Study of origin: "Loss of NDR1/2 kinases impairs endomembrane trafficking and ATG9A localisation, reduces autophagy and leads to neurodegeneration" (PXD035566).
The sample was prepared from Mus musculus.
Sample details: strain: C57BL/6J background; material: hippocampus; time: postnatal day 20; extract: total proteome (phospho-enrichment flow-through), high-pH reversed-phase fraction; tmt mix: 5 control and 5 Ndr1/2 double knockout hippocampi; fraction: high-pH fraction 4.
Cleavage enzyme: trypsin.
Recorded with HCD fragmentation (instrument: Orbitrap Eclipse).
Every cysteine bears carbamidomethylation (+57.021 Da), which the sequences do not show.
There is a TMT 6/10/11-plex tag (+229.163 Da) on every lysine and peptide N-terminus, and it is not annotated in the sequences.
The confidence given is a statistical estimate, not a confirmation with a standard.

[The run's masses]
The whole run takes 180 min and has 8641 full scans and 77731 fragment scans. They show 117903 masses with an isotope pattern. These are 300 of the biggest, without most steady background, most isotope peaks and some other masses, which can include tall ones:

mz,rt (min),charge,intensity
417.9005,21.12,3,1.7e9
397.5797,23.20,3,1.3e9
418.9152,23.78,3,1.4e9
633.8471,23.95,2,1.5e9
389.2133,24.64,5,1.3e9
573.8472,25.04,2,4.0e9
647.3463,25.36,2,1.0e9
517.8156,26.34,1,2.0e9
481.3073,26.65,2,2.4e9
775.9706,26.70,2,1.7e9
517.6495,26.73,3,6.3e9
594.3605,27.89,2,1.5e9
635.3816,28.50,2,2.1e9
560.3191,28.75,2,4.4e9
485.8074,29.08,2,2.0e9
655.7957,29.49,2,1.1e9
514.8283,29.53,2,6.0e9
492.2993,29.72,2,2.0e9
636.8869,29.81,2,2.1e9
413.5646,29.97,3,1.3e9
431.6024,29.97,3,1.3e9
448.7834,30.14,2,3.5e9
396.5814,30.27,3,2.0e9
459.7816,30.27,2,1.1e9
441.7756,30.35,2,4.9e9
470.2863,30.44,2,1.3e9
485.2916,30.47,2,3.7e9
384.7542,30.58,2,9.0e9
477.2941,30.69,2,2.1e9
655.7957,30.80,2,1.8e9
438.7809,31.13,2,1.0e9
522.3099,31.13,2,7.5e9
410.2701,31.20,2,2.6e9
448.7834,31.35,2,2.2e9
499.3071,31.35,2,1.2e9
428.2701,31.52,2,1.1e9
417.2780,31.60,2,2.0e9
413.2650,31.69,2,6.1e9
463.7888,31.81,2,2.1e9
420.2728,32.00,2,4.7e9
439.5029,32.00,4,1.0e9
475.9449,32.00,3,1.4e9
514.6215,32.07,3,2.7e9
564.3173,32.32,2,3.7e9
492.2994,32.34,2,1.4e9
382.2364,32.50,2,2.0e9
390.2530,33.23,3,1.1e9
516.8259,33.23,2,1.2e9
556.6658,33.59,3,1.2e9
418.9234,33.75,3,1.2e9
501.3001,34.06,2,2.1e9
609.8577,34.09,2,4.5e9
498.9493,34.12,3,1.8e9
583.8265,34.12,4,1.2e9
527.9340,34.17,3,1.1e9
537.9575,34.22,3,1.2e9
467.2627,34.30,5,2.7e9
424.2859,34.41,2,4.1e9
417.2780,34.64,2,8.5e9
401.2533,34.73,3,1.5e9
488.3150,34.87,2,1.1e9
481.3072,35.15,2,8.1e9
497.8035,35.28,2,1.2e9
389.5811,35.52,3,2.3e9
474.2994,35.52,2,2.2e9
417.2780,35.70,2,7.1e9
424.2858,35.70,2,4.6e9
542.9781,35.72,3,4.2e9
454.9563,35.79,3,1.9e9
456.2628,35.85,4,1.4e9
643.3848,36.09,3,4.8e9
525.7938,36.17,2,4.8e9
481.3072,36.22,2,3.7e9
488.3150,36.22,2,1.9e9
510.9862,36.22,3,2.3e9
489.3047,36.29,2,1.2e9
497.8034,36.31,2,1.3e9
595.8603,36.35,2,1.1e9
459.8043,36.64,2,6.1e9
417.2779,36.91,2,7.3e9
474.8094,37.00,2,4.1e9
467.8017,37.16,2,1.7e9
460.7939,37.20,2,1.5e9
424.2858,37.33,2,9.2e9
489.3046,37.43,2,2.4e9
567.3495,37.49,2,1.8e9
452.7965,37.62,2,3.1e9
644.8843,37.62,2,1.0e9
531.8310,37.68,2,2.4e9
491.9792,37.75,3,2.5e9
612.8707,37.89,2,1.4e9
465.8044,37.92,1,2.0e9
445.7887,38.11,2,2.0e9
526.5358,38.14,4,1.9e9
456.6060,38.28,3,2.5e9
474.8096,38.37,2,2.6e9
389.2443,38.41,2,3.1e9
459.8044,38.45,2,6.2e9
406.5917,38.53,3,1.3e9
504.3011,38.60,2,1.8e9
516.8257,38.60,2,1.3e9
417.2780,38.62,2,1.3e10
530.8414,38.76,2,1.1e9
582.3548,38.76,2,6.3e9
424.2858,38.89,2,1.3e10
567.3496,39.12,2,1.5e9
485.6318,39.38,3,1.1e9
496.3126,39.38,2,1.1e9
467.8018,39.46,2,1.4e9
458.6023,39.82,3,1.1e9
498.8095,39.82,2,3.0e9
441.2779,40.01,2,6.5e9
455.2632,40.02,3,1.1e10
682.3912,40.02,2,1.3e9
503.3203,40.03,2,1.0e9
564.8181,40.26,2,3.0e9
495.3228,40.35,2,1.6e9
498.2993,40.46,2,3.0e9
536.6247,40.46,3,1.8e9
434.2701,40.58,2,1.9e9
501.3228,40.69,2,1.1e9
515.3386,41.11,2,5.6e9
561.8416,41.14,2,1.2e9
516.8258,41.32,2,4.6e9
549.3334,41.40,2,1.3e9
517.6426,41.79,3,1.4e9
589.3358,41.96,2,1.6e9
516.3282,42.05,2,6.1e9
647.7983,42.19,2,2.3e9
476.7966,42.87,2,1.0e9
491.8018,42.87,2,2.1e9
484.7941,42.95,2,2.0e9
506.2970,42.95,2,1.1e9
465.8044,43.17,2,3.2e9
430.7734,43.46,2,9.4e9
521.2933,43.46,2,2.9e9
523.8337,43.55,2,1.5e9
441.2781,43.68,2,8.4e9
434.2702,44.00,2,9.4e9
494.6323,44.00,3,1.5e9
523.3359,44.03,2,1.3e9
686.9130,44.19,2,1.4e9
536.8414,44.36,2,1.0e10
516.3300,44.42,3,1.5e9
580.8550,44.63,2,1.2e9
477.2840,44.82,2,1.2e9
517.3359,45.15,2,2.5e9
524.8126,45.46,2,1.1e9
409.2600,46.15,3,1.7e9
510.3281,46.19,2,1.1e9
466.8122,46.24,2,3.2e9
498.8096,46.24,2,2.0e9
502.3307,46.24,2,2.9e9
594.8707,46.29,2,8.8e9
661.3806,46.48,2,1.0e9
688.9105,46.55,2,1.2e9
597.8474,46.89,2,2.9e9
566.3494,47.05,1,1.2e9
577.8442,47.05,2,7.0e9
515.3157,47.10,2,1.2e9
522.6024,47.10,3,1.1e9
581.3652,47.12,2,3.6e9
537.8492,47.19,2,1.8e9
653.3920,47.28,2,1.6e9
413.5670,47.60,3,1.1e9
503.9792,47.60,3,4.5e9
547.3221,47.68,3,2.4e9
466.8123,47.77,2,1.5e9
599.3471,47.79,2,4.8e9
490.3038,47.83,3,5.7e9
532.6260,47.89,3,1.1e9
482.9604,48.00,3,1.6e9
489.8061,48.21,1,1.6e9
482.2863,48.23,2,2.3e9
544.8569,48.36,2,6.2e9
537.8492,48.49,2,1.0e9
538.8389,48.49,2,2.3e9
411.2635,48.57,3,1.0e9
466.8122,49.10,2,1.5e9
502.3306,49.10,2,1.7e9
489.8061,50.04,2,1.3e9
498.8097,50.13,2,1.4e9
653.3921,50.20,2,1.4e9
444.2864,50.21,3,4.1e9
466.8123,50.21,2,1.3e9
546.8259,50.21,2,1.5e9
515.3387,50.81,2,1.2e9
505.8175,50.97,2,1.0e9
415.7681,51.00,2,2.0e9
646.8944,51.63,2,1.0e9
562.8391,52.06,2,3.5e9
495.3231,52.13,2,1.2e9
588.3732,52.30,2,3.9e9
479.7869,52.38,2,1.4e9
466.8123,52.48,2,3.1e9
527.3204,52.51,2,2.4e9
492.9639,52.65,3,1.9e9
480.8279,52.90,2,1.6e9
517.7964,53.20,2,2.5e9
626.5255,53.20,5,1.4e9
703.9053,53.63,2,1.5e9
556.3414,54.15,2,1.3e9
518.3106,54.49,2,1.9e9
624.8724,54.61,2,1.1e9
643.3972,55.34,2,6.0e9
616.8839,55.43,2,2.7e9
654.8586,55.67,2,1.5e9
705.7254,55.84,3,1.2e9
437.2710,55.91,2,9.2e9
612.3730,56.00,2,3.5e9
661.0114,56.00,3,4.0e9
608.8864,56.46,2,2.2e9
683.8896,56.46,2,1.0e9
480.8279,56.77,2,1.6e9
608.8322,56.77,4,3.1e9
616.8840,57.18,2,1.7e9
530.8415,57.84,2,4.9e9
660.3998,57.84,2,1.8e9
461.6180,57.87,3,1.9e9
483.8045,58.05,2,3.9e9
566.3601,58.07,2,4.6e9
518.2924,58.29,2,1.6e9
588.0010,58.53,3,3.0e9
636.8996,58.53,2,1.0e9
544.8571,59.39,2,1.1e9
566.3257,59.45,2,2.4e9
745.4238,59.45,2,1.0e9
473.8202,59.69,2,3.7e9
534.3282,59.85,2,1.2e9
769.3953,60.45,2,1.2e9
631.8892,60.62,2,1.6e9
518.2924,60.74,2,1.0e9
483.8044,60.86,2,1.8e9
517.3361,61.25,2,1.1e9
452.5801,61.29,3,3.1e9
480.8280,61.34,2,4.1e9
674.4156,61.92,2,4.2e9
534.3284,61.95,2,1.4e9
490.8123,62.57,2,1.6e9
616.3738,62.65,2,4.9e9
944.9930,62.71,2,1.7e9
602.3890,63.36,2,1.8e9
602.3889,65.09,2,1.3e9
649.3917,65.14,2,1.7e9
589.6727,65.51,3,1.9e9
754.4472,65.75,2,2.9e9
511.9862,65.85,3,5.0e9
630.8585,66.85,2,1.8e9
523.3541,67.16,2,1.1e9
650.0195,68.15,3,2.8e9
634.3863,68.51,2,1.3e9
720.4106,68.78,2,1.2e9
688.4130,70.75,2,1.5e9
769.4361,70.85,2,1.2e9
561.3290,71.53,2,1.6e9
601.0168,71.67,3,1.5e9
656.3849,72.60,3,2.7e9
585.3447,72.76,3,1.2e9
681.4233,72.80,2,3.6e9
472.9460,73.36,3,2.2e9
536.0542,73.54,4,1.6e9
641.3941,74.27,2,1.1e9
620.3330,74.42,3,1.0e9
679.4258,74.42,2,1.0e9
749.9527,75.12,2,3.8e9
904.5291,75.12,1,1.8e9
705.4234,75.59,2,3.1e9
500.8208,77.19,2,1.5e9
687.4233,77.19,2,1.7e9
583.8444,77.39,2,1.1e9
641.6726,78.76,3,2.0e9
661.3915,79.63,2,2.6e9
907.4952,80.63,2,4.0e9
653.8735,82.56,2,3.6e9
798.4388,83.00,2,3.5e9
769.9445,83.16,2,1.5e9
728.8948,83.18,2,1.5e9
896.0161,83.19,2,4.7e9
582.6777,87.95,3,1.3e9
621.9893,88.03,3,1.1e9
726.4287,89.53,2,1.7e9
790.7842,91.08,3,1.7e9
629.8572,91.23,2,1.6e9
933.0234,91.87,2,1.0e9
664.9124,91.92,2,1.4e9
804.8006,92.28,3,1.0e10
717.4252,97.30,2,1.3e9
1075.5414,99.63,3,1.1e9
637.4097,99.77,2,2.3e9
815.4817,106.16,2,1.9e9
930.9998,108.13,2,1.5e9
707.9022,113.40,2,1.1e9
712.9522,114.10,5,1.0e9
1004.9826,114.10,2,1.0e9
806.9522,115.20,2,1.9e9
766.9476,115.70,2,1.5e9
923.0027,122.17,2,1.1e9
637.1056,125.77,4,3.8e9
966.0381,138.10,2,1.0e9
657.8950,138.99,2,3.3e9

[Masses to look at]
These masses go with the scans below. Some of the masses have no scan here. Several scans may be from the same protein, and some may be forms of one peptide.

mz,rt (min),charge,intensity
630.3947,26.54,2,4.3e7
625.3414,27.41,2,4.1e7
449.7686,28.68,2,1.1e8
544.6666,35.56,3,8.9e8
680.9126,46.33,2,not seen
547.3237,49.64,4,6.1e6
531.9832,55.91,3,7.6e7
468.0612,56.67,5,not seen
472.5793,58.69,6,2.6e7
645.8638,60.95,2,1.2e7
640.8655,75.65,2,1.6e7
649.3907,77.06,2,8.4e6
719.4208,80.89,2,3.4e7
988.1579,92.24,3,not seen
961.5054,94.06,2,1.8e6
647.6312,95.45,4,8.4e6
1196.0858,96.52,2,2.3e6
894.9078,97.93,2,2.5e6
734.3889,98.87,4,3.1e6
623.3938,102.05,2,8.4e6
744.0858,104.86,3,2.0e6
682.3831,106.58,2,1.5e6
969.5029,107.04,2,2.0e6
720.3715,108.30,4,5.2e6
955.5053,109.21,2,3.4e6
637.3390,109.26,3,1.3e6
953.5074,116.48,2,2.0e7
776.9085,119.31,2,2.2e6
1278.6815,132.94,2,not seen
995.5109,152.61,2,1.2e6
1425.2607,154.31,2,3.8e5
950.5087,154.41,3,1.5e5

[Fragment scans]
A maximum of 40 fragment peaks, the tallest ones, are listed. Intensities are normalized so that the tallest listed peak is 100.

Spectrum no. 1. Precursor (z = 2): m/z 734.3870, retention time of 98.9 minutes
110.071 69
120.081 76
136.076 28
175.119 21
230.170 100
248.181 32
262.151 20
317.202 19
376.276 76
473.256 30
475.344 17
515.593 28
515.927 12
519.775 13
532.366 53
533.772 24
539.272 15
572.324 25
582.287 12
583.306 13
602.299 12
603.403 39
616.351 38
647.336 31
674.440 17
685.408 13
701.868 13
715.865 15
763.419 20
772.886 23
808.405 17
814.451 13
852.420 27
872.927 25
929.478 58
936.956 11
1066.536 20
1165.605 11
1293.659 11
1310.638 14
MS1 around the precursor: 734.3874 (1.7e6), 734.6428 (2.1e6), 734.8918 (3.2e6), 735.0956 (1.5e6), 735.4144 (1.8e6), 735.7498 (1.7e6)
Labelled peaks: 230.170 (cleaved tag); 120.081 (imm. F); 616.351 (b_4); 852.420 (y_8); 175.119 (y_1); 763.419 (b_5); 262.151 (y_2); 317.202 (b_1); 1293.659 (b_11)
Best hit: SIADFVSGAESR (highly likely)
Protein: Noelin-3 (Olfm3, P63056)
Likely also present: NEVLEDHVQHNAEQLGAFAAGVK, 4+, precursor 734.39. Ions: 376.276 (y_1); 473.256 (b_2); 475.344 (y_2); 532.366 (y_3); 572.324 (b_3); 603.403 (y_4); 674.440 (y_5); 685.408 (b_4); 814.451 (b_5); 929.478 (b_6); 1066.536 (b_7); 1165.605 (b_8)

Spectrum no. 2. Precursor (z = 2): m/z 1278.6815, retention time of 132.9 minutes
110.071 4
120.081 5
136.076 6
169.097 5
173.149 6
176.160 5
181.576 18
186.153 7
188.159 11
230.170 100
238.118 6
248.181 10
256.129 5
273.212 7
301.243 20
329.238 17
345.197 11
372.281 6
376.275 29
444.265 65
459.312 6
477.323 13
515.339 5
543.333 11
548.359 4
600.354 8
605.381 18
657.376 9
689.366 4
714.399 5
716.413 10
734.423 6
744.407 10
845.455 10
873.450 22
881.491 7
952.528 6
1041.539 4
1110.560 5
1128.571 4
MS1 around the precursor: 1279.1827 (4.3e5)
Labelled peaks: 230.170 (cleaved tag); 444.265 (b_2); 376.275 (y_1); 873.450 (b_7); 301.243 (a_1); 605.381 (y_4); 329.238 (b_1); 477.323 (y_2); 543.333 (b_3); 716.413 (y_5-H2O); 744.407 (b_6); 845.455 (a_7); 657.376 (b_5); 600.354 (b_4); 881.491 (y_6); 136.076 (imm. Y); 734.423 (y_5); 238.118 (int PAS-H2O); 459.312 (y_2-H2O); 952.528 (y_7); 515.339 (a_3); 169.097 (int PA); 120.081 (imm. F); 256.129 (int PAS); 1110.560 (b_10-H2O); 548.359 (y_3); 1128.571 (b_10); 1041.539 (b_9)
Best hit: VDVGGSEPASLSYLAFEGATK (almost certain)
Protein: Exosome complex component RRP40 (Exosc3, Q7TQK4)

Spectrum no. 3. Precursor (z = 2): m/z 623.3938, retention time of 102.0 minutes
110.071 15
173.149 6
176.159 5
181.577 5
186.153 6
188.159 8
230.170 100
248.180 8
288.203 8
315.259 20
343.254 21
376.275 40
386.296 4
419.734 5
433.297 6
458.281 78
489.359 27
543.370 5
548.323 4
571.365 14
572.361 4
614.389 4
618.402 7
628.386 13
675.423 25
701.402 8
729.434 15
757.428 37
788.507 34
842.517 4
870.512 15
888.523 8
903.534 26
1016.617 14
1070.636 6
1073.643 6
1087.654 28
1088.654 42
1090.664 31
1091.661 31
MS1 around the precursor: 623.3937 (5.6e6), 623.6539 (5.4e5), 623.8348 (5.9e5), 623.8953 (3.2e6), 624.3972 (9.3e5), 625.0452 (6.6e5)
Labelled peaks: 230.170 (cleaved tag); 458.281 (b_2); 376.275 (y_1); 757.428 (b_5); 788.507 (y_5); 489.359 (y_2); 903.534 (y_6); 675.423 (y_4); 343.254 (b_1); 315.259 (a_1); 729.434 (a_5); 870.512 (b_6); 571.365 (b_3); 628.386 (b_4); 618.402 (y_3); 543.370 (a_3); 842.517 (a_6); 614.389 (parent-H2O²⁺)
Best hit: LDLGELK (highly likely); else LDIGEIK (less likely)
Protein: Leucine-rich repeat-containing protein 4B (Lrrc4b, P0C192) (or a close relative)

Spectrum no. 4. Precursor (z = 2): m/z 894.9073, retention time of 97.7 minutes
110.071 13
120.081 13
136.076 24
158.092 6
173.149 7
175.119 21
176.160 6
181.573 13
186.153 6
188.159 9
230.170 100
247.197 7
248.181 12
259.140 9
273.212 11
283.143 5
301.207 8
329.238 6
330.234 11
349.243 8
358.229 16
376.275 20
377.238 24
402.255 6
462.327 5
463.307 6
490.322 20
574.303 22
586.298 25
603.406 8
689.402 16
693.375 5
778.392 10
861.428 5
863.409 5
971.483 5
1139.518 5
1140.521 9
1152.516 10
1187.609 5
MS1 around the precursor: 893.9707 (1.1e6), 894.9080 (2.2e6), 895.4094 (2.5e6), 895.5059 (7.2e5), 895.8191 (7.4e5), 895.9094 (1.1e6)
Labelled peaks: 230.170 (cleaved tag); 586.298 (y_4); 136.076 (imm. Y); 574.303 (b_3); 175.119 (y_1); 358.229 (b_1); 120.081 (imm. F); 330.234 (a_1); 778.392 (b_5); 259.140 (y_2-NH3); 158.092 (y_1-NH3); 1139.518 (b_8-CH4SO); 861.428 (b_6-CH4SO)
Best hit: QTDFGM(ox)YDYFTR (highly likely)
Protein: Phosphatidylinositol 4-kinase alpha (Pi4ka, E9Q3L2)

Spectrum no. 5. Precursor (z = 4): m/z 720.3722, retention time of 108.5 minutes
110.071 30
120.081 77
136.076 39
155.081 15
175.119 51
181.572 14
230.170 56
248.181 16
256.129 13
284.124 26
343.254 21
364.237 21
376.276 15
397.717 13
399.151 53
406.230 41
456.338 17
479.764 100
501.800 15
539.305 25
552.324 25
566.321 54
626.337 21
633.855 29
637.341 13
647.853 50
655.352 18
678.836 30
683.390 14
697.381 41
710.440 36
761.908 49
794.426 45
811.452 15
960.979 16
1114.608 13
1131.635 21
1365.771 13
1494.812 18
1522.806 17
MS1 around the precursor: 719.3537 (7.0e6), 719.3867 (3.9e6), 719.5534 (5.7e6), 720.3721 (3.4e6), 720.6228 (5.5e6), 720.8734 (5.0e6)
Labelled peaks: 479.764 (y_8²⁺); 120.081 (imm. F); 230.170 (cleaved tag); 566.321 (b_7²⁺); 399.151 (int PGED); 175.119 (y_1); 647.853 (b_8²⁺); 761.908 (b_10²⁺); 794.426 (y_7-NH3); 697.381 (b_9²⁺); 406.230 (y_7²⁺); 136.076 (imm. Y); 710.440 (b_4-NH3); 678.836 (y_12²⁺); 284.124 (int EPG); 539.305 (y_4-NH3); 364.237 (b_4²⁺); 626.337 (y_5-NH3); 343.254 (b_1); 1131.635 (b_7); 1494.812 (a_10); 456.338 (b_2); 1522.806 (b_10); 960.979 (b_14²⁺); 811.452 (y_7); 501.800 (b_6²⁺); 155.081 (int PG); 256.129 (int PAS); 397.717 (y_7-NH3²⁺); 637.341 (int PASPQR); 1114.608 (b_7-NH3)
Best hit: LIRDFQEYVEPGEDFPASPQRR (almost certain)
Protein: Cytoplasmic dynein 1 light intermediate chain 1 (Dync1li1, Q8R1Q8)

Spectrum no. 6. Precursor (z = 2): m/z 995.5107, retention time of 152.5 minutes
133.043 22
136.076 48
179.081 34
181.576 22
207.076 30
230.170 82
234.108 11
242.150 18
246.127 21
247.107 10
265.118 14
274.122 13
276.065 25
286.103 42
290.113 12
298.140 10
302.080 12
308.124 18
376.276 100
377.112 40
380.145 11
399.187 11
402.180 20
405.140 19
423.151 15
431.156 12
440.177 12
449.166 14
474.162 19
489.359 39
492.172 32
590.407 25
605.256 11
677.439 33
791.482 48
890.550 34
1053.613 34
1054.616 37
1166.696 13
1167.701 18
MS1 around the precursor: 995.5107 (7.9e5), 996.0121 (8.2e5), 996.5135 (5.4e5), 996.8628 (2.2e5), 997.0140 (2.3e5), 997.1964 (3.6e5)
Labelled peaks: nothing assigned
Best hit: unassigned

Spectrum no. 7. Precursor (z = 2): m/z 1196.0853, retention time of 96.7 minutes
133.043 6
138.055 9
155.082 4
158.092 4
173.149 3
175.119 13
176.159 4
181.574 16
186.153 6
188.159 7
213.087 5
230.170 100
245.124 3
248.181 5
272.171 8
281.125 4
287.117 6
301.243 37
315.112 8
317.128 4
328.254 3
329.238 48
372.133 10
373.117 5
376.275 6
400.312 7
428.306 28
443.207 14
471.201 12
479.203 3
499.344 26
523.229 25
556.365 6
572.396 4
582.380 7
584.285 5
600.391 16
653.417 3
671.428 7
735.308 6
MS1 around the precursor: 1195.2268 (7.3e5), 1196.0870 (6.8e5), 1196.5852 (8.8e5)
Labelled peaks: 230.170 (cleaved tag); 329.238 (b_1); 301.243 (a_1); 428.306 (b_2); 499.344 (b_3); 523.229 (y_4); 600.391 (b_4); 175.119 (y_1); 471.201 (int PGCGV); 372.133 (int PGCG); 315.112 (int PGC); 400.312 (a_2); 671.428 (b_5); 582.380 (b_4-H2O); 735.308 (y_6); 133.043 (imm. C(cam)); 584.285 (int PGCGVI); 373.117 (int PDC); 213.087 (int PD); 317.128 (int CGV); 158.092 (y_1-NH3); 572.396 (a_4); 155.082 (int PG); 245.124 (y_2-NH3); 653.417 (b_5-H2O)
Best hit: VVATAPGCGVIECIPDCTSR (highly likely)
Protein: Phosphatidylinositol 4-kinase alpha (Pi4ka, E9Q3L2)

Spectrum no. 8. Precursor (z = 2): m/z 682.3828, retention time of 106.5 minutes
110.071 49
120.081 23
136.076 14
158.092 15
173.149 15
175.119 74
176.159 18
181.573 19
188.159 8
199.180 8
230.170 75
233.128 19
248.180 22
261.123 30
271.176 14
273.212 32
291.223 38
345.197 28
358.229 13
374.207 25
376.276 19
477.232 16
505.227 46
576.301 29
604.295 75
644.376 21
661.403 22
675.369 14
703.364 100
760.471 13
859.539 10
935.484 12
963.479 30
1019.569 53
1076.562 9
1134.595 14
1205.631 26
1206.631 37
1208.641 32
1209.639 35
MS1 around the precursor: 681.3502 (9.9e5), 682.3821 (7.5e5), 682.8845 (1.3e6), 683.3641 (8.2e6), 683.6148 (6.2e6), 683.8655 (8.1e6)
Labelled peaks: 703.364 (b_4); 604.295 (b_3); 230.170 (cleaved tag); 175.119 (y_1); 1019.569 (y_8); 505.227 (b_2); 963.479 (b_6); 261.123 (int PY); 576.301 (a_3); 345.197 (b_1); 374.207 (int PYL); 661.403 (y_5); 644.376 (y_5-NH3); 233.128 (int PY-CO); 477.232 (a_2); 158.092 (y_1-NH3); 675.369 (a_4); 271.176 (y_2-NH3); 136.076 (imm. Y); 760.471 (y_6); 935.484 (a_6); 859.539 (y_7); 1076.562 (b_7)
Best hit: DCVVPYLLR (almost certain)
Protein: Phosphatidylinositol 4-kinase alpha (Pi4ka, E9Q3L2)

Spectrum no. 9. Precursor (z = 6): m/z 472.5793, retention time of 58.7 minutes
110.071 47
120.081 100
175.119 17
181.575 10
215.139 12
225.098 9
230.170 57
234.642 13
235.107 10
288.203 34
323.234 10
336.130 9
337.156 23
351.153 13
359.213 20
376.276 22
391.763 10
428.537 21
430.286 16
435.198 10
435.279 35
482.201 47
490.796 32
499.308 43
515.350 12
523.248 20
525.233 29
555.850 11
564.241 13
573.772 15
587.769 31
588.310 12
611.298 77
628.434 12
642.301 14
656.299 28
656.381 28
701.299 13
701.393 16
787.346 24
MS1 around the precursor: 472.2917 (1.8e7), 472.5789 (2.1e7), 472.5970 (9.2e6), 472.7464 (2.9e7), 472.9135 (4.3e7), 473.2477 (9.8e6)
Labelled peaks: 120.081 (imm. F); 611.298 (b_3); 230.170 (cleaved tag); 110.071 (imm. H); 499.308 (y_6²⁺); 435.279 (y_5²⁺); 490.796 (y_6-NH3²⁺); 587.769 (b_7²⁺); 525.233 (b_10³⁺); 656.299 (b_8²⁺); 787.346 (b_10²⁺); 376.276 (y_1); 523.248 (b_6²⁺); 359.213 (b_1); 564.241 (int YRDE); 515.350 (y_2-NH3); 628.434 (y_3-NH3); 555.850 (y_7²⁺); 391.763 (y_4²⁺); 323.234 (y_3²⁺); 435.198 (int DYR); 225.098 (int SH)
Best hit: EHDYRDEHFDFIQSHIRK (almost certain)
Protein: Cytoplasmic dynein 1 light intermediate chain 1 (Dync1li1, Q8R1Q8)

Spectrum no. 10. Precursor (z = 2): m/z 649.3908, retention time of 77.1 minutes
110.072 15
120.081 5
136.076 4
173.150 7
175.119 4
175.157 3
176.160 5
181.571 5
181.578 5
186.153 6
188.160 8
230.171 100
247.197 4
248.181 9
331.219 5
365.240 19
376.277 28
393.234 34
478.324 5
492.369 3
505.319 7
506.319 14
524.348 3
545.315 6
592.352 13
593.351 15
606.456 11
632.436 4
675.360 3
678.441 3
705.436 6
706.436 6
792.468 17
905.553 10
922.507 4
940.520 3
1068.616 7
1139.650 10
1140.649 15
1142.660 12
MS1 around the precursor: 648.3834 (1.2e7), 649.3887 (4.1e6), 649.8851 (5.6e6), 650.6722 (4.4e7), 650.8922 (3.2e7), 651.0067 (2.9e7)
Labelled peaks: 230.171 (cleaved tag); 393.234 (b_1); 376.277 (y_1); 365.240 (a_1); 792.468 (y_5); 593.351 (b_3); 506.319 (b_2); 592.352 (y_3); 905.553 (y_6); 505.319 (y_2); 706.436 (b_4); 705.436 (y_4); 478.324 (a_2); 136.076 (imm. Y); 922.507 (b_6); 678.441 (a_4)
Best hit: YISLSEK (highly likely)
Protein: Phosphatidylinositol 4-kinase alpha (Pi4ka, E9Q3L2) (or a close relative)

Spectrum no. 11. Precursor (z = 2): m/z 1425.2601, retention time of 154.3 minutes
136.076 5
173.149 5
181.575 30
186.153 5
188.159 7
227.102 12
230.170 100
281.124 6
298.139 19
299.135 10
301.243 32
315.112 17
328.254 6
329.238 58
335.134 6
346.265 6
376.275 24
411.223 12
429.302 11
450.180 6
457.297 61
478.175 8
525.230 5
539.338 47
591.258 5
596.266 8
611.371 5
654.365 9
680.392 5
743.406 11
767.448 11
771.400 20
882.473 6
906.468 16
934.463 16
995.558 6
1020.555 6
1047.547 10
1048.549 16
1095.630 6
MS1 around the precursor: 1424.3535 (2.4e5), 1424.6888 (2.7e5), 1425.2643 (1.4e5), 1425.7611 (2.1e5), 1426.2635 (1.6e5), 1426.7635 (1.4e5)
Labelled peaks: 230.170 (cleaved tag); 457.297 (b_2); 329.238 (b_1); 539.338 (y_2); 301.243 (a_1); 376.275 (y_1); 771.400 (b_5); 298.139 (int PEA); 315.112 (int PGC); 934.463 (b_6); 906.468 (a_6); 411.223 (int PEAI); 227.102 (int PE); 743.406 (a_5); 429.302 (a_2); 767.448 (y_4); 1047.547 (b_7); 299.135 (int PSN); 654.365 (y_3); 596.266 (int PSNPEA); 478.175 (int PGCY); 995.558 (y_6); 281.124 (int PSN-H2O); 882.473 (y_5); 591.258 (int PGCYL); 525.230 (int PSNPE); 136.076 (imm. Y); 611.371 (b_4)
Best hit: VQPGCYLPSNPEAIVLDIDYK (almost certain)
Protein: Phosphatidylinositol 4-kinase alpha (Pi4ka, E9Q3L2)

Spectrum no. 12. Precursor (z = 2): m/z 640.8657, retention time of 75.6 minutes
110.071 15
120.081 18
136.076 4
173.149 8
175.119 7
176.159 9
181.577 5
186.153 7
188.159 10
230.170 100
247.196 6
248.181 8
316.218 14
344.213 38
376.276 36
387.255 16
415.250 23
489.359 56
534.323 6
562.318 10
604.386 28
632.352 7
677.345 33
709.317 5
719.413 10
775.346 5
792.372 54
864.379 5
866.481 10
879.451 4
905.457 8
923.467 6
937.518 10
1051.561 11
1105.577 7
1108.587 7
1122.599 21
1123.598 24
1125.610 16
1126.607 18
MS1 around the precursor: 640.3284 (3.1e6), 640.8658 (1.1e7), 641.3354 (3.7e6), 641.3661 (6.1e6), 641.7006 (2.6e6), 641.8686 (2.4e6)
Labelled peaks: 230.170 (cleaved tag); 489.359 (y_2); 792.372 (b_5); 344.213 (b_1); 376.276 (y_1); 677.345 (b_4); 604.386 (y_3); 415.250 (b_2); 120.081 (imm. F); 387.255 (a_2); 316.218 (a_1); 937.518 (y_6); 562.318 (b_3); 866.481 (y_5); 719.413 (y_4); 905.457 (b_6); 632.352 (parent-NH3²⁺); 534.323 (a_3); 775.346 (b_5-NH3)
Best hit: NAFDDLK (almost certain)
Protein: Leucine-rich repeat-containing protein 4B (Lrrc4b, P0C192)

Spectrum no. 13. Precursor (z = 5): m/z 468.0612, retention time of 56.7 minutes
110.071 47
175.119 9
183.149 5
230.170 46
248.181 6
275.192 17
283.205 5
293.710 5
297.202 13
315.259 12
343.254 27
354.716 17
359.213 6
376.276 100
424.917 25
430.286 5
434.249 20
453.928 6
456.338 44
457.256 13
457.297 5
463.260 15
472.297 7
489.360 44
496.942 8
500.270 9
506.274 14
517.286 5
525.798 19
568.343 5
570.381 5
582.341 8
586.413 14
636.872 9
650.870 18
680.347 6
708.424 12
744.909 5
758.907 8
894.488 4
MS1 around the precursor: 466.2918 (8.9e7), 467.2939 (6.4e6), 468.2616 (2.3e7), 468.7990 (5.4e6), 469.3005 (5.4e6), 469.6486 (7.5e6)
Labelled peaks: 376.276 (y_1); 110.071 (imm. H); 230.170 (cleaved tag); 456.338 (b_2); 489.360 (y_2); 343.254 (b_1); 434.249 (b_9³⁺); 525.798 (b_7²⁺); 650.870 (b_9²⁺); 354.716 (b_4²⁺); 463.260 (b_10³⁺); 586.413 (y_3); 506.274 (b_11³⁺); 297.202 (b_3²⁺); 315.259 (a_1); 708.424 (b_4); 582.341 (b_8²⁺); 758.907 (b_11²⁺); 517.286 (b_7-NH3²⁺); 293.710 (y_3²⁺); 894.488 (b_6)
Best hit: ILHDADRIHSEM(ox)SPLK (almost certain)
Protein: Phosphatidylinositol 4-kinase alpha (Pi4ka, E9Q3L2)

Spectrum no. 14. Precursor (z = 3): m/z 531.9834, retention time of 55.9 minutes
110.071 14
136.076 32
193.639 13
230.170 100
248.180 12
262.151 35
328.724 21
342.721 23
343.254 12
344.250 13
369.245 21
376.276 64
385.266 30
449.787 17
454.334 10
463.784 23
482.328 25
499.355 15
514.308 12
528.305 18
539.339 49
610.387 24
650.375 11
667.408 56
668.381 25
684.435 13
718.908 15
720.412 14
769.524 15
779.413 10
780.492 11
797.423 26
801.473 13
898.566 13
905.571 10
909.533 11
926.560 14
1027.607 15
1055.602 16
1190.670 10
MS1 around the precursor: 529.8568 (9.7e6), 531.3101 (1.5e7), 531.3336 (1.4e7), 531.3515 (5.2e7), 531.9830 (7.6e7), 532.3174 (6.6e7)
Labelled peaks: 230.170 (cleaved tag); 376.276 (y_1); 667.408 (b_4-NH3); 539.339 (y_2); 136.076 (imm. Y); 797.423 (y_4); 482.328 (b_2-NH3); 668.381 (y_3); 610.387 (b_3-NH3); 342.721 (b_4²⁺); 463.784 (b_6²⁺); 528.305 (b_7²⁺); 1055.602 (b_7); 1027.607 (a_7); 499.355 (b_2); 926.560 (b_6); 684.435 (b_4); 193.639 (b_1²⁺); 898.566 (a_6); 780.492 (b_5-NH3); 650.375 (y_3-H2O); 909.533 (b_6-NH3); 779.413 (y_4-H2O); 1190.670 (y_8-H2O)
Best hit: RIQGIEEYK (almost certain)
Protein: Cytoplasmic dynein 1 light intermediate chain 1 (Dync1li1, Q8R1Q8)

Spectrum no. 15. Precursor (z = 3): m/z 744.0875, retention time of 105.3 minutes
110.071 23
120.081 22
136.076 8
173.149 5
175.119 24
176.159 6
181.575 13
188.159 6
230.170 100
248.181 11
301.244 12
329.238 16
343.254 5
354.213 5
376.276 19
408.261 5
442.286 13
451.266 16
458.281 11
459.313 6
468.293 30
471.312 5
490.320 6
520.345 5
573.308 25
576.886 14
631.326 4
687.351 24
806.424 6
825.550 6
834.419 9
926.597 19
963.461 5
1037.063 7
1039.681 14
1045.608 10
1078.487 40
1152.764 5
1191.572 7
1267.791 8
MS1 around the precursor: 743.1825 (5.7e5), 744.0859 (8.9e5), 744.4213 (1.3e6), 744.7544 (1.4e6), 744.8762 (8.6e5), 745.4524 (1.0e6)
Labelled peaks: 230.170 (cleaved tag); 1078.487 (b_7); 468.293 (y_4); 573.308 (b_3); 687.351 (b_4); 175.119 (y_1); 120.081 (imm. F); 926.597 (y_6); 451.266 (y_4-NH3); 329.238 (b_1); 1039.681 (y_7); 576.886 (y_8²⁺); 301.244 (a_1); 458.281 (b_2); 834.419 (b_5); 1267.791 (y_9); 1191.572 (b_8); 459.313 (int TK); 825.550 (y_5); 806.424 (a_5); 354.213 (y_3-NH3); 520.345 (y_7²⁺); 1152.764 (y_8); 963.461 (b_6)
Best hit: VEDNFEDIITKPPVR (almost certain)
Protein: Cytoplasmic dynein 1 light intermediate chain 1 (Dync1li1, Q8R1Q8)

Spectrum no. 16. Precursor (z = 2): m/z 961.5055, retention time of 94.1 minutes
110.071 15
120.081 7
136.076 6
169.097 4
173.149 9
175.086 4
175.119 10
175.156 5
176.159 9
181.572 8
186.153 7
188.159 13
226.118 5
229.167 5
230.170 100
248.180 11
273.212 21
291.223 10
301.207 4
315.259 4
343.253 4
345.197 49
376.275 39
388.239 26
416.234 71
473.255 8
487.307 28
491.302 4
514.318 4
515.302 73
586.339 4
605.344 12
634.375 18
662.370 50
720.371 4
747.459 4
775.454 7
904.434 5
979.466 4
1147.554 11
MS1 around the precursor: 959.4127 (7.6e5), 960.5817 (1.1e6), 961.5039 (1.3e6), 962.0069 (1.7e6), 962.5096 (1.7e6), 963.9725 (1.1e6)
Labelled peaks: 230.170 (cleaved tag); 515.302 (b_3); 416.234 (b_2); 662.370 (b_4); 345.197 (b_1); 376.275 (y_1); 487.307 (a_3); 388.239 (a_2); 634.375 (a_4); 605.344 (y_3); 1147.554 (y_8); 775.454 (b_5); 120.081 (imm. F); 904.434 (y_5-H2O); 226.118 (int PAG); 747.459 (a_5); 979.466 (y_6); 491.302 (y_2); 720.371 (y_4); 169.097 (int PA)
Best hit: DAVFIPAGW(ox)DNDK (more likely than not)
Protein: Cytoplasmic dynein 1 light intermediate chain 1 (Dync1li1, Q8R1Q8), if the peptide is right

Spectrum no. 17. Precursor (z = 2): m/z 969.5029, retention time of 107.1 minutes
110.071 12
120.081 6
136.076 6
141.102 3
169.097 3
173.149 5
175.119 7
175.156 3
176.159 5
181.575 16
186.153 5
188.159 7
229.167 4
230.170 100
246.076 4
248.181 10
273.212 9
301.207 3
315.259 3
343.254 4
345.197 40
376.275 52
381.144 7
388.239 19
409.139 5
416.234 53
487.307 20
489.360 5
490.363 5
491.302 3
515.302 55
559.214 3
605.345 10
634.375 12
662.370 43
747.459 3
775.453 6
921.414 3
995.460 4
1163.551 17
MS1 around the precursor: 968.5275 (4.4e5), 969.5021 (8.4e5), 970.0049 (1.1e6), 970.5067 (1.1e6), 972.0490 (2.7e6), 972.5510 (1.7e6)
Labelled peaks: 230.170 (cleaved tag); 515.302 (b_3); 416.234 (b_2); 376.275 (y_1); 662.370 (b_4); 345.197 (b_1); 487.307 (a_3); 388.239 (a_2); 1163.551 (y_8); 634.375 (a_4); 605.345 (y_3); 775.453 (b_5); 120.081 (imm. F); 995.460 (y_6); 921.414 (y_5-NH3); 747.459 (a_5); 141.102 (int PA-CO); 491.302 (y_2); 559.214 (int PAGW(diox)D); 169.097 (int PA)
Best hit: DAVFIPAGW(diox)DNDK (highly likely)
Protein: Cytoplasmic dynein 1 light intermediate chain 1 (Dync1li1, Q8R1Q8)

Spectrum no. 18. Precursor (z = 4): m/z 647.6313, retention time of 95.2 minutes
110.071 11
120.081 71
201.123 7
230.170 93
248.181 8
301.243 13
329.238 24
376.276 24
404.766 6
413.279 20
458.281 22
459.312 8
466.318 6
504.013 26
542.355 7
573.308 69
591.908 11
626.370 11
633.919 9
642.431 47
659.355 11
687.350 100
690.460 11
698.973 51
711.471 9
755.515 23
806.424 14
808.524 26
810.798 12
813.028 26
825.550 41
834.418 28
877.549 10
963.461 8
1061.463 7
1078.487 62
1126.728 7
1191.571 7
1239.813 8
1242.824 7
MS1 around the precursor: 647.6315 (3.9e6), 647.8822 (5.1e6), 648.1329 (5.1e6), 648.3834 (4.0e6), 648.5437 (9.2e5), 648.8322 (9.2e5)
Against scan 15, the neutral mass is about 357.26 Da heavier. Recurring here: scan 15's b_1, b_2, b_3, b_4, b_5, b_6, b_7 and b_8. Shifted by that mass, divided by the ion's charge: that scan's y_4 to 825.550 (y_5 here), y_7²⁺ to 698.973 (y_8²⁺ here), y_8²⁺ to 755.515 (y_9²⁺ here).
Labelled peaks: 687.350 (b_4); 230.170 (cleaved tag); 120.081 (imm. F); 573.308 (b_3); 1078.487 (b_7); 698.973 (y_8²⁺); 642.431 (y_7²⁺); 825.550 (y_5); 834.418 (b_5); 504.013 (y_9³⁺); 808.524 (y_5-NH3); 813.028 (y_10²⁺); 329.238 (b_1); 376.276 (y_1); 755.515 (y_9²⁺); 458.281 (b_2); 413.279 (y_5²⁺); 806.424 (a_5); 301.243 (a_1); 659.355 (a_4); 690.460 (y_8-NH3²⁺); 591.908 (y_6²⁺); 877.549 (y_11²⁺); 711.471 (y_4-NH3); 633.919 (y_7-NH3²⁺); 963.461 (b_6); 459.312 (int TK); 542.355 (y_10³⁺); 1191.571 (b_8); 1061.463 (b_7-NH3); 466.318 (y_8³⁺); 404.766 (y_5-NH3²⁺)
Best hit: VEDNFEDIITKPPVRK (almost certain)
Protein: Cytoplasmic dynein 1 light intermediate chain 1 (Dync1li1, Q8R1Q8)

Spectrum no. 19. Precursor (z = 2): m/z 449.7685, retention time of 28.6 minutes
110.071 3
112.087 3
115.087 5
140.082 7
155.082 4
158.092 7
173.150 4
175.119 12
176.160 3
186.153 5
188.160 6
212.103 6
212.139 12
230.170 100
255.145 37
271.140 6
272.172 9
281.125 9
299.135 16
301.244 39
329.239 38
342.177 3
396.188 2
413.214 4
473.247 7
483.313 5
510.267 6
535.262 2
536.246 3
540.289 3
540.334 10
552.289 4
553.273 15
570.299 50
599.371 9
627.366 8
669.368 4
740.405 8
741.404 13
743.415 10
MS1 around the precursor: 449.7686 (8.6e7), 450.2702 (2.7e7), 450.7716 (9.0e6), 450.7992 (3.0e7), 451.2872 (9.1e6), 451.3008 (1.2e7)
Labelled peaks: 230.170 (cleaved tag); 570.299 (y_6); 301.244 (a_1); 329.239 (b_1); 255.145 (y_2-NH3); 299.135 (int PGGS); 553.273 (y_6-NH3); 175.119 (y_1); 540.334 (b_4); 272.172 (y_2); 599.371 (a_5); 627.366 (b_5); 158.092 (y_1-NH3); 473.247 (y_5); 212.103 (int PGG); 483.313 (b_3); 552.289 (y_6-H2O); 155.082 (int PG); 342.177 (y_3-NH3); 112.087 (imm. R-NH3); 396.188 (int PGGSP)
Best hit: VPGGSPR (almost certain)
Protein: Cytoplasmic dynein 1 light intermediate chain 1 (Dync1li1, Q8R1Q8)

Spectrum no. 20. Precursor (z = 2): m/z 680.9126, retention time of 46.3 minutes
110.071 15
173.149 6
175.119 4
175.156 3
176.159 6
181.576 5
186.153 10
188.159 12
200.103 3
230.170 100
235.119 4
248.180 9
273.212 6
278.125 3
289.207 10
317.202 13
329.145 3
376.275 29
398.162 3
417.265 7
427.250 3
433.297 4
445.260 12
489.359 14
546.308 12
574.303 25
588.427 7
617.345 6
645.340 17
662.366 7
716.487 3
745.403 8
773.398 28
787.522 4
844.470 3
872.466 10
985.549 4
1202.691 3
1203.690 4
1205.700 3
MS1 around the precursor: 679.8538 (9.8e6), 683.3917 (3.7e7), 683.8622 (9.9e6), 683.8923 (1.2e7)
Labelled peaks: 230.170 (cleaved tag); 376.275 (y_1); 773.398 (b_5); 574.303 (b_3); 645.340 (b_4); 489.359 (y_2); 317.202 (b_1); 445.260 (b_2); 546.308 (a_3); 872.466 (b_6); 289.207 (a_1); 745.403 (a_5); 417.265 (a_2); 588.427 (y_3); 617.345 (a_4); 787.522 (y_5); 985.549 (b_7); 329.145 (int QEA); 716.487 (y_4); 427.250 (b_2-H2O); 200.103 (int AQ); 844.470 (a_6)
Best hit: SQEAQVLK (almost certain)
Protein: Stathmin-2 (Stmn2, P55821)

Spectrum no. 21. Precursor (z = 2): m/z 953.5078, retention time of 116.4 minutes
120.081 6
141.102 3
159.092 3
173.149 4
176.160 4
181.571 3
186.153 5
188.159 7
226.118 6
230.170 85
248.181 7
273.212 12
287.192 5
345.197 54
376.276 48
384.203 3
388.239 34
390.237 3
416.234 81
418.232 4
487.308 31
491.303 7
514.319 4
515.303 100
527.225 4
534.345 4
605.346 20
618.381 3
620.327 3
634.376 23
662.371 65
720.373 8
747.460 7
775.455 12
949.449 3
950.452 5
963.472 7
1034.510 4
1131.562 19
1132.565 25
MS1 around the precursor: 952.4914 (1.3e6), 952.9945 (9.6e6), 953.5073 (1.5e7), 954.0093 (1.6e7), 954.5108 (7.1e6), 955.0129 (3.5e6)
Relative to scan 17, the neutral mass is about 31.99 Da lighter. Recurring here: that scan's b_1, b_2, b_3, b_4, b_5, y_1, y_2 and y_3. Moved by the same mass: that scan's y_6 to 963.472, y_8 to 1131.562.
Labelled peaks: 515.303 (b_3); 230.170 (cleaved tag); 416.234 (b_2); 662.371 (b_4); 345.197 (b_1); 376.276 (y_1); 388.239 (a_2); 487.308 (a_3); 1132.565 (y_8 iso1); 634.376 (a_4); 605.346 (y_3); 1131.562 (y_8); 775.455 (b_5); 720.373 (y_4); 963.472 (y_6); 747.460 (a_5); 491.303 (y_2); 120.081 (imm. F); 226.118 (int PAG); 1034.510 (y_7); 527.225 (int PAGWD); 159.092 (imm. W)
Best hit: DAVFIPAGWDNDK (almost certain)
Protein: Cytoplasmic dynein 1 light intermediate chain 1 (Dync1li1, Q8R1Q8)

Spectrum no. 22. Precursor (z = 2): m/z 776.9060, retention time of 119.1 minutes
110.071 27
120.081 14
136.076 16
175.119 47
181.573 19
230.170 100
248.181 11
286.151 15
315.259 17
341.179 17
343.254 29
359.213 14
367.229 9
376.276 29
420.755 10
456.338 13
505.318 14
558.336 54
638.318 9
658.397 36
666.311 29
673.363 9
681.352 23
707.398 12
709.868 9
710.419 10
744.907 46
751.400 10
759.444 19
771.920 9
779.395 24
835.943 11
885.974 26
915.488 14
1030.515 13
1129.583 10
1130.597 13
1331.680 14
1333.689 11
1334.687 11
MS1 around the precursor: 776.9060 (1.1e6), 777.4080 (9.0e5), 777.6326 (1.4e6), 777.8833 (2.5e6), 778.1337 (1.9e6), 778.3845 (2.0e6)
Labelled peaks: 230.170 (cleaved tag); 175.119 (y_1); 744.907 (parent-CH4SO²⁺); 666.311 (b_3); 779.395 (b_4); 359.213 (b_1); 120.081 (imm. F); 1030.515 (y_8-NH3); 1130.597 (y_9-CH4SO); 751.400 (a_4); 710.419 (y_6-CH4SO); 638.318 (a_3)
Best hit: EFCIPLEM(ox)LR (highly likely)
Protein: Phosphatidylinositol 4-kinase alpha (Pi4ka, E9Q3L2)
Likely also present: LISDTVGQRVDEIDAAIQR, 3+, precursor 776.76. Ions: 456.338 (b_2); 558.336 (y_5); 658.397 (b_4); 673.363 (y_6); 759.444 (b_5); 915.488 (y_8); 1129.583 (y_10)

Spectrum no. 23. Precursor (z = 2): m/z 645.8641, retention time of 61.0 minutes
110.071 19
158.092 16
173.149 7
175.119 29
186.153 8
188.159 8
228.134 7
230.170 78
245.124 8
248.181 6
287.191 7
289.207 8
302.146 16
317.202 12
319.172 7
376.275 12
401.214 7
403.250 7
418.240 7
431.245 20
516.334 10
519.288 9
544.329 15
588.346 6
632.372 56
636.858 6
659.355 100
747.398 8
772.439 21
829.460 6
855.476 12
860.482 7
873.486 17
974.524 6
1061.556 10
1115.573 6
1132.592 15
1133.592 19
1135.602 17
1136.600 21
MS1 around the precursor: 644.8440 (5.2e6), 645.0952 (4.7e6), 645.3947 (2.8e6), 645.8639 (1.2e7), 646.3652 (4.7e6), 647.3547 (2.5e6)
Labelled peaks: 659.355 (b_4); 230.170 (cleaved tag); 632.372 (y_6); 175.119 (y_1); 772.439 (b_5); 431.245 (b_2); 873.486 (b_6); 158.092 (y_1-NH3); 302.146 (y_3-NH3); 544.329 (b_3); 317.202 (b_1); 855.476 (b_6-H2O); 516.334 (a_3); 519.288 (y_5); 289.207 (a_1); 747.398 (y_7); 245.124 (y_2-NH3); 228.134 (int NL); 403.250 (a_2); 418.240 (y_4); 319.172 (y_3); 401.214 (y_4-NH3); 860.482 (y_8); 974.524 (y_9); 636.858 (parent-H2O²⁺)
Best hit: SNLDITVGSR (almost certain)
Protein: Phosphatidylinositol 4-kinase alpha (Pi4ka, E9Q3L2)

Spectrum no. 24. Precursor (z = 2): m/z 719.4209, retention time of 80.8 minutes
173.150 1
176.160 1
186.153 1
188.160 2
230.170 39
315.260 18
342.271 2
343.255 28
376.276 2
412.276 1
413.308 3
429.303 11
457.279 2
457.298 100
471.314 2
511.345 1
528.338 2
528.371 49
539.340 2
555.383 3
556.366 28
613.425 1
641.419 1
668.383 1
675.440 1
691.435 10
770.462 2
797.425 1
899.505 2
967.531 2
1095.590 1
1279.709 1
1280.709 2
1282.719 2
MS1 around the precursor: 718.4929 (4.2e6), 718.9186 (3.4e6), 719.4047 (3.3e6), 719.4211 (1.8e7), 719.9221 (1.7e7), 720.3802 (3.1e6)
Against scan 14, this peptide measures about 156.10 Da lighter. Shared peaks include scan 14's y_1, y_2, y_3 and y_4. Moved by the same mass: that scan's b_2 to 343.255 (b_1 here), b_4 to 528.338 (b_3 here), b_6 to 770.462 (b_5 here), b_7 to 899.505 (b_6 here).
Labelled peaks: 230.170 (cleaved tag); 343.255 (b_1); 315.260 (a_1); 376.276 (y_1); 539.340 (y_2); 528.338 (b_3); 471.314 (b_2); 770.462 (b_5); 967.531 (y_6); 899.505 (b_6); 668.383 (y_3); 797.425 (y_4); 641.419 (b_4); 1095.590 (y_7); 613.425 (a_4)
Best hit: IQGIEEYK (almost certain)
Protein: Cytoplasmic dynein 1 light intermediate chain 1 (Dync1li1, Q8R1Q8)

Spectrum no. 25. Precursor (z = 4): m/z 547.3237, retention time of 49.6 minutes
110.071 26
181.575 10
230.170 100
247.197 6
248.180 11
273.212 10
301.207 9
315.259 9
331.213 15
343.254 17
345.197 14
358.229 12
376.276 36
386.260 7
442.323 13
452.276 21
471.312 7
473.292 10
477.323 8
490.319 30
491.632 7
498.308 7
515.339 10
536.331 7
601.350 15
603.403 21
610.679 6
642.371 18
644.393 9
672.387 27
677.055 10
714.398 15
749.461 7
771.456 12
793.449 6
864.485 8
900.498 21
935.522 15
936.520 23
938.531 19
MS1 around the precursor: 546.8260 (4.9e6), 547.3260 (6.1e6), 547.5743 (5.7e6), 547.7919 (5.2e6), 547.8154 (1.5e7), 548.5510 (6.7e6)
Labelled peaks: 230.170 (cleaved tag); 376.276 (y_1); 452.276 (y_5²⁺); 642.371 (b_7²⁺); 331.213 (y_3²⁺); 714.398 (b_4); 601.350 (int QDK); 358.229 (b_1); 644.393 (y_3-NH3); 491.632 (y_8³⁺); 471.312 (b_2); 536.331 (b_5²⁺)
Best hit: QLQDKPDLEERK (almost certain)
Protein: Calcium-independent phospholipase A2-gamma (Pnpla8, Q8K1N1)

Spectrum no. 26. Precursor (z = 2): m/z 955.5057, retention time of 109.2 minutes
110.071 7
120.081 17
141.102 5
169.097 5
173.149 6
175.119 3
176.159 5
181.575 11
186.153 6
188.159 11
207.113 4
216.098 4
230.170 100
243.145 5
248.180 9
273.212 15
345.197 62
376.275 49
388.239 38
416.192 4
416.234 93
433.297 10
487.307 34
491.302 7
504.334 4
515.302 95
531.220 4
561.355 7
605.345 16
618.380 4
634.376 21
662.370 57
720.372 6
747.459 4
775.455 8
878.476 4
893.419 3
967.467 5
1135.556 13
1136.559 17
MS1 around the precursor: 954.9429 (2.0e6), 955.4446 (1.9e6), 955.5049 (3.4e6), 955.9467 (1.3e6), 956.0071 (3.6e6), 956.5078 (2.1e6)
Relative to scan 21, the neutral mass is about 4.00 Da heavier. The peaks in common include that scan's b_2, b_3, b_4, b_5, y_1, y_2, y_3 and y_4. Shifted by that mass: that scan's y_6 to 967.467, y_8 to 1135.556.
Labelled peaks: 230.170 (cleaved tag); 515.302 (b_3); 416.234 (b_2); 345.197 (b_1); 662.370 (b_4); 376.275 (y_1); 388.239 (a_2); 487.307 (a_3); 634.376 (a_4); 1136.559 (y_8 iso1); 120.081 (imm. F); 605.345 (y_3); 1135.556 (y_8); 775.455 (b_5); 491.302 (y_2); 720.372 (y_4); 967.467 (y_6); 169.097 (int PA); 141.102 (int PA-CO); 747.459 (a_5); 531.220 (int PAGW(kyn)D); 416.192 (int PAGW(kyn)); 893.419 (y_5-NH3)
Best hit: DAVFIPAGW(kyn)DNDK (highly likely)
Protein: Cytoplasmic dynein 1 light intermediate chain 1 (Dync1li1, Q8R1Q8)

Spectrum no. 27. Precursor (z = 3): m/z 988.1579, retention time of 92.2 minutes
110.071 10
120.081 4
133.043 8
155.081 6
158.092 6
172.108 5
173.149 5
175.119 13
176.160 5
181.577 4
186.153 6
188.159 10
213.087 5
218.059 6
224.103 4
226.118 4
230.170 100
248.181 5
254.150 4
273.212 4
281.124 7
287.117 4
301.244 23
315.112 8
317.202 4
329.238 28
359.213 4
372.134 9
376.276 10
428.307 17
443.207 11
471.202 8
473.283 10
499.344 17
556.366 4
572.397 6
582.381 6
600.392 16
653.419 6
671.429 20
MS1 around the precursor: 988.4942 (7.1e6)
Labelled peaks: 230.170 (cleaved tag); 329.238 (b_1); 301.244 (a_1); 671.429 (b_5); 428.307 (b_2); 499.344 (b_3); 600.392 (b_4); 175.119 (y_1); 473.283 (y_4); 372.134 (int PGCG); 315.112 (int PGC); 133.043 (imm. C(cam)); 471.202 (int PGCGV); 582.381 (b_4-H2O); 653.419 (b_5-H2O); 158.092 (y_1-NH3); 572.397 (a_4); 226.118 (int APG)
Best hit: VVATAPGCGVIECIPDCTSRDQLGR isolated at M+2 (highly likely)
Protein: Phosphatidylinositol 4-kinase alpha (Pi4ka, E9Q3L2)

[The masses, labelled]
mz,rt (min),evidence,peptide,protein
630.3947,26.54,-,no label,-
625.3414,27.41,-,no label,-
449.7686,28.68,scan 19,VPGGSPR,Dync1li1
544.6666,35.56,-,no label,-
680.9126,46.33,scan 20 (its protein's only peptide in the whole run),SQEAQVLK,Stmn2 (rests on one peptide)
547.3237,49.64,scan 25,QLQDKPDLEERK,Pnpla8
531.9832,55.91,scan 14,RIQGIEEYK,Dync1li1
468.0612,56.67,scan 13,ILHDADRIHSEM(ox)SPLK,Pi4ka
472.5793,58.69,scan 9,EHDYRDEHFDFIQSHIRK,Dync1li1
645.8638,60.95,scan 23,SNLDITVGSR,Pi4ka
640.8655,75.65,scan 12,NAFDDLK,Lrrc4b
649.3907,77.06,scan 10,YISLSEK,Pi4ka (or a close relative)
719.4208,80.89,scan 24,IQGIEEYK,Dync1li1
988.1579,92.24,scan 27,VVATAPGCGVIECIPDCTSRDQLGR isolated at M+2,Pi4ka
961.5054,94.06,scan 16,DAVFIPAGW(ox)DNDK (uncertain),"Dync1li1, if the peptide is right"
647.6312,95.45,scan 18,VEDNFEDIITKPPVRK,Dync1li1
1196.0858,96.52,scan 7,VVATAPGCGVIECIPDCTSR,Pi4ka
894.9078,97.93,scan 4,QTDFGM(ox)YDYFTR,Pi4ka
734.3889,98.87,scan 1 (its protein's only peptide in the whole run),SIADFVSGAESR,Olfm3 (rests on one peptide)
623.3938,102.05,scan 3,LDLGELK,Lrrc4b (or a close relative)
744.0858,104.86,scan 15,VEDNFEDIITKPPVR,Dync1li1
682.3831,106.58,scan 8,DCVVPYLLR,Pi4ka
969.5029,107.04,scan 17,DAVFIPAGW(diox)DNDK,Dync1li1
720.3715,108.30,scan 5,LIRDFQEYVEPGEDFPASPQRR,Dync1li1
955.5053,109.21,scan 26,DAVFIPAGW(kyn)DNDK,Dync1li1
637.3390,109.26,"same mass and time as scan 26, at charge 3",DAVFIPAGW(kyn)DNDK,Dync1li1
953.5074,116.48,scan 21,DAVFIPAGWDNDK,Dync1li1
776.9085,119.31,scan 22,EFCIPLEM(ox)LR,Pi4ka
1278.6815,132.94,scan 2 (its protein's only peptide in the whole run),VDVGGSEPASLSYLAFEGATK,Exosc3 (rests on one peptide)
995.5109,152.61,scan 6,no label,-
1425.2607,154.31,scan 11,VQPGCYLPSNPEAIVLDIDYK,Pi4ka
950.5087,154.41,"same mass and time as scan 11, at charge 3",VQPGCYLPSNPEAIVLDIDYK,Pi4ka

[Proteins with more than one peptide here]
- Scans 3 and 12: 2 peptides of Leucine-rich repeat-containing protein 4B (Lrrc4b, P0C192). These scans cover residues 189-195 and 273-279 of its 709 residues. 1 of the peptides could also come from a close relative.
- Scans 4, 7, 8, 10, 11, 13, 22, 23 and 27: 9 peptides of Phosphatidylinositol 4-kinase alpha (Pi4ka, E9Q3L2). These scans cover residues 97-105, 324-333, 420-435, 1439-1448, 1535-1541, 1773-1793 and 1889-1925 of its 2105 residues. 1 of the peptides could also come from a close relative.
- Scans 5, 9, 14, 15, 17, 18, 19, 21, 24 and 26: 8 peptides of Cytoplasmic dynein 1 light intermediate chain 1 (Dync1li1, Q8R1Q8). These scans cover residues 86-94, 190-211, 256-273, 319-331, 345-360 and 401-407 of its 523 residues. Scan 16 may belong here too.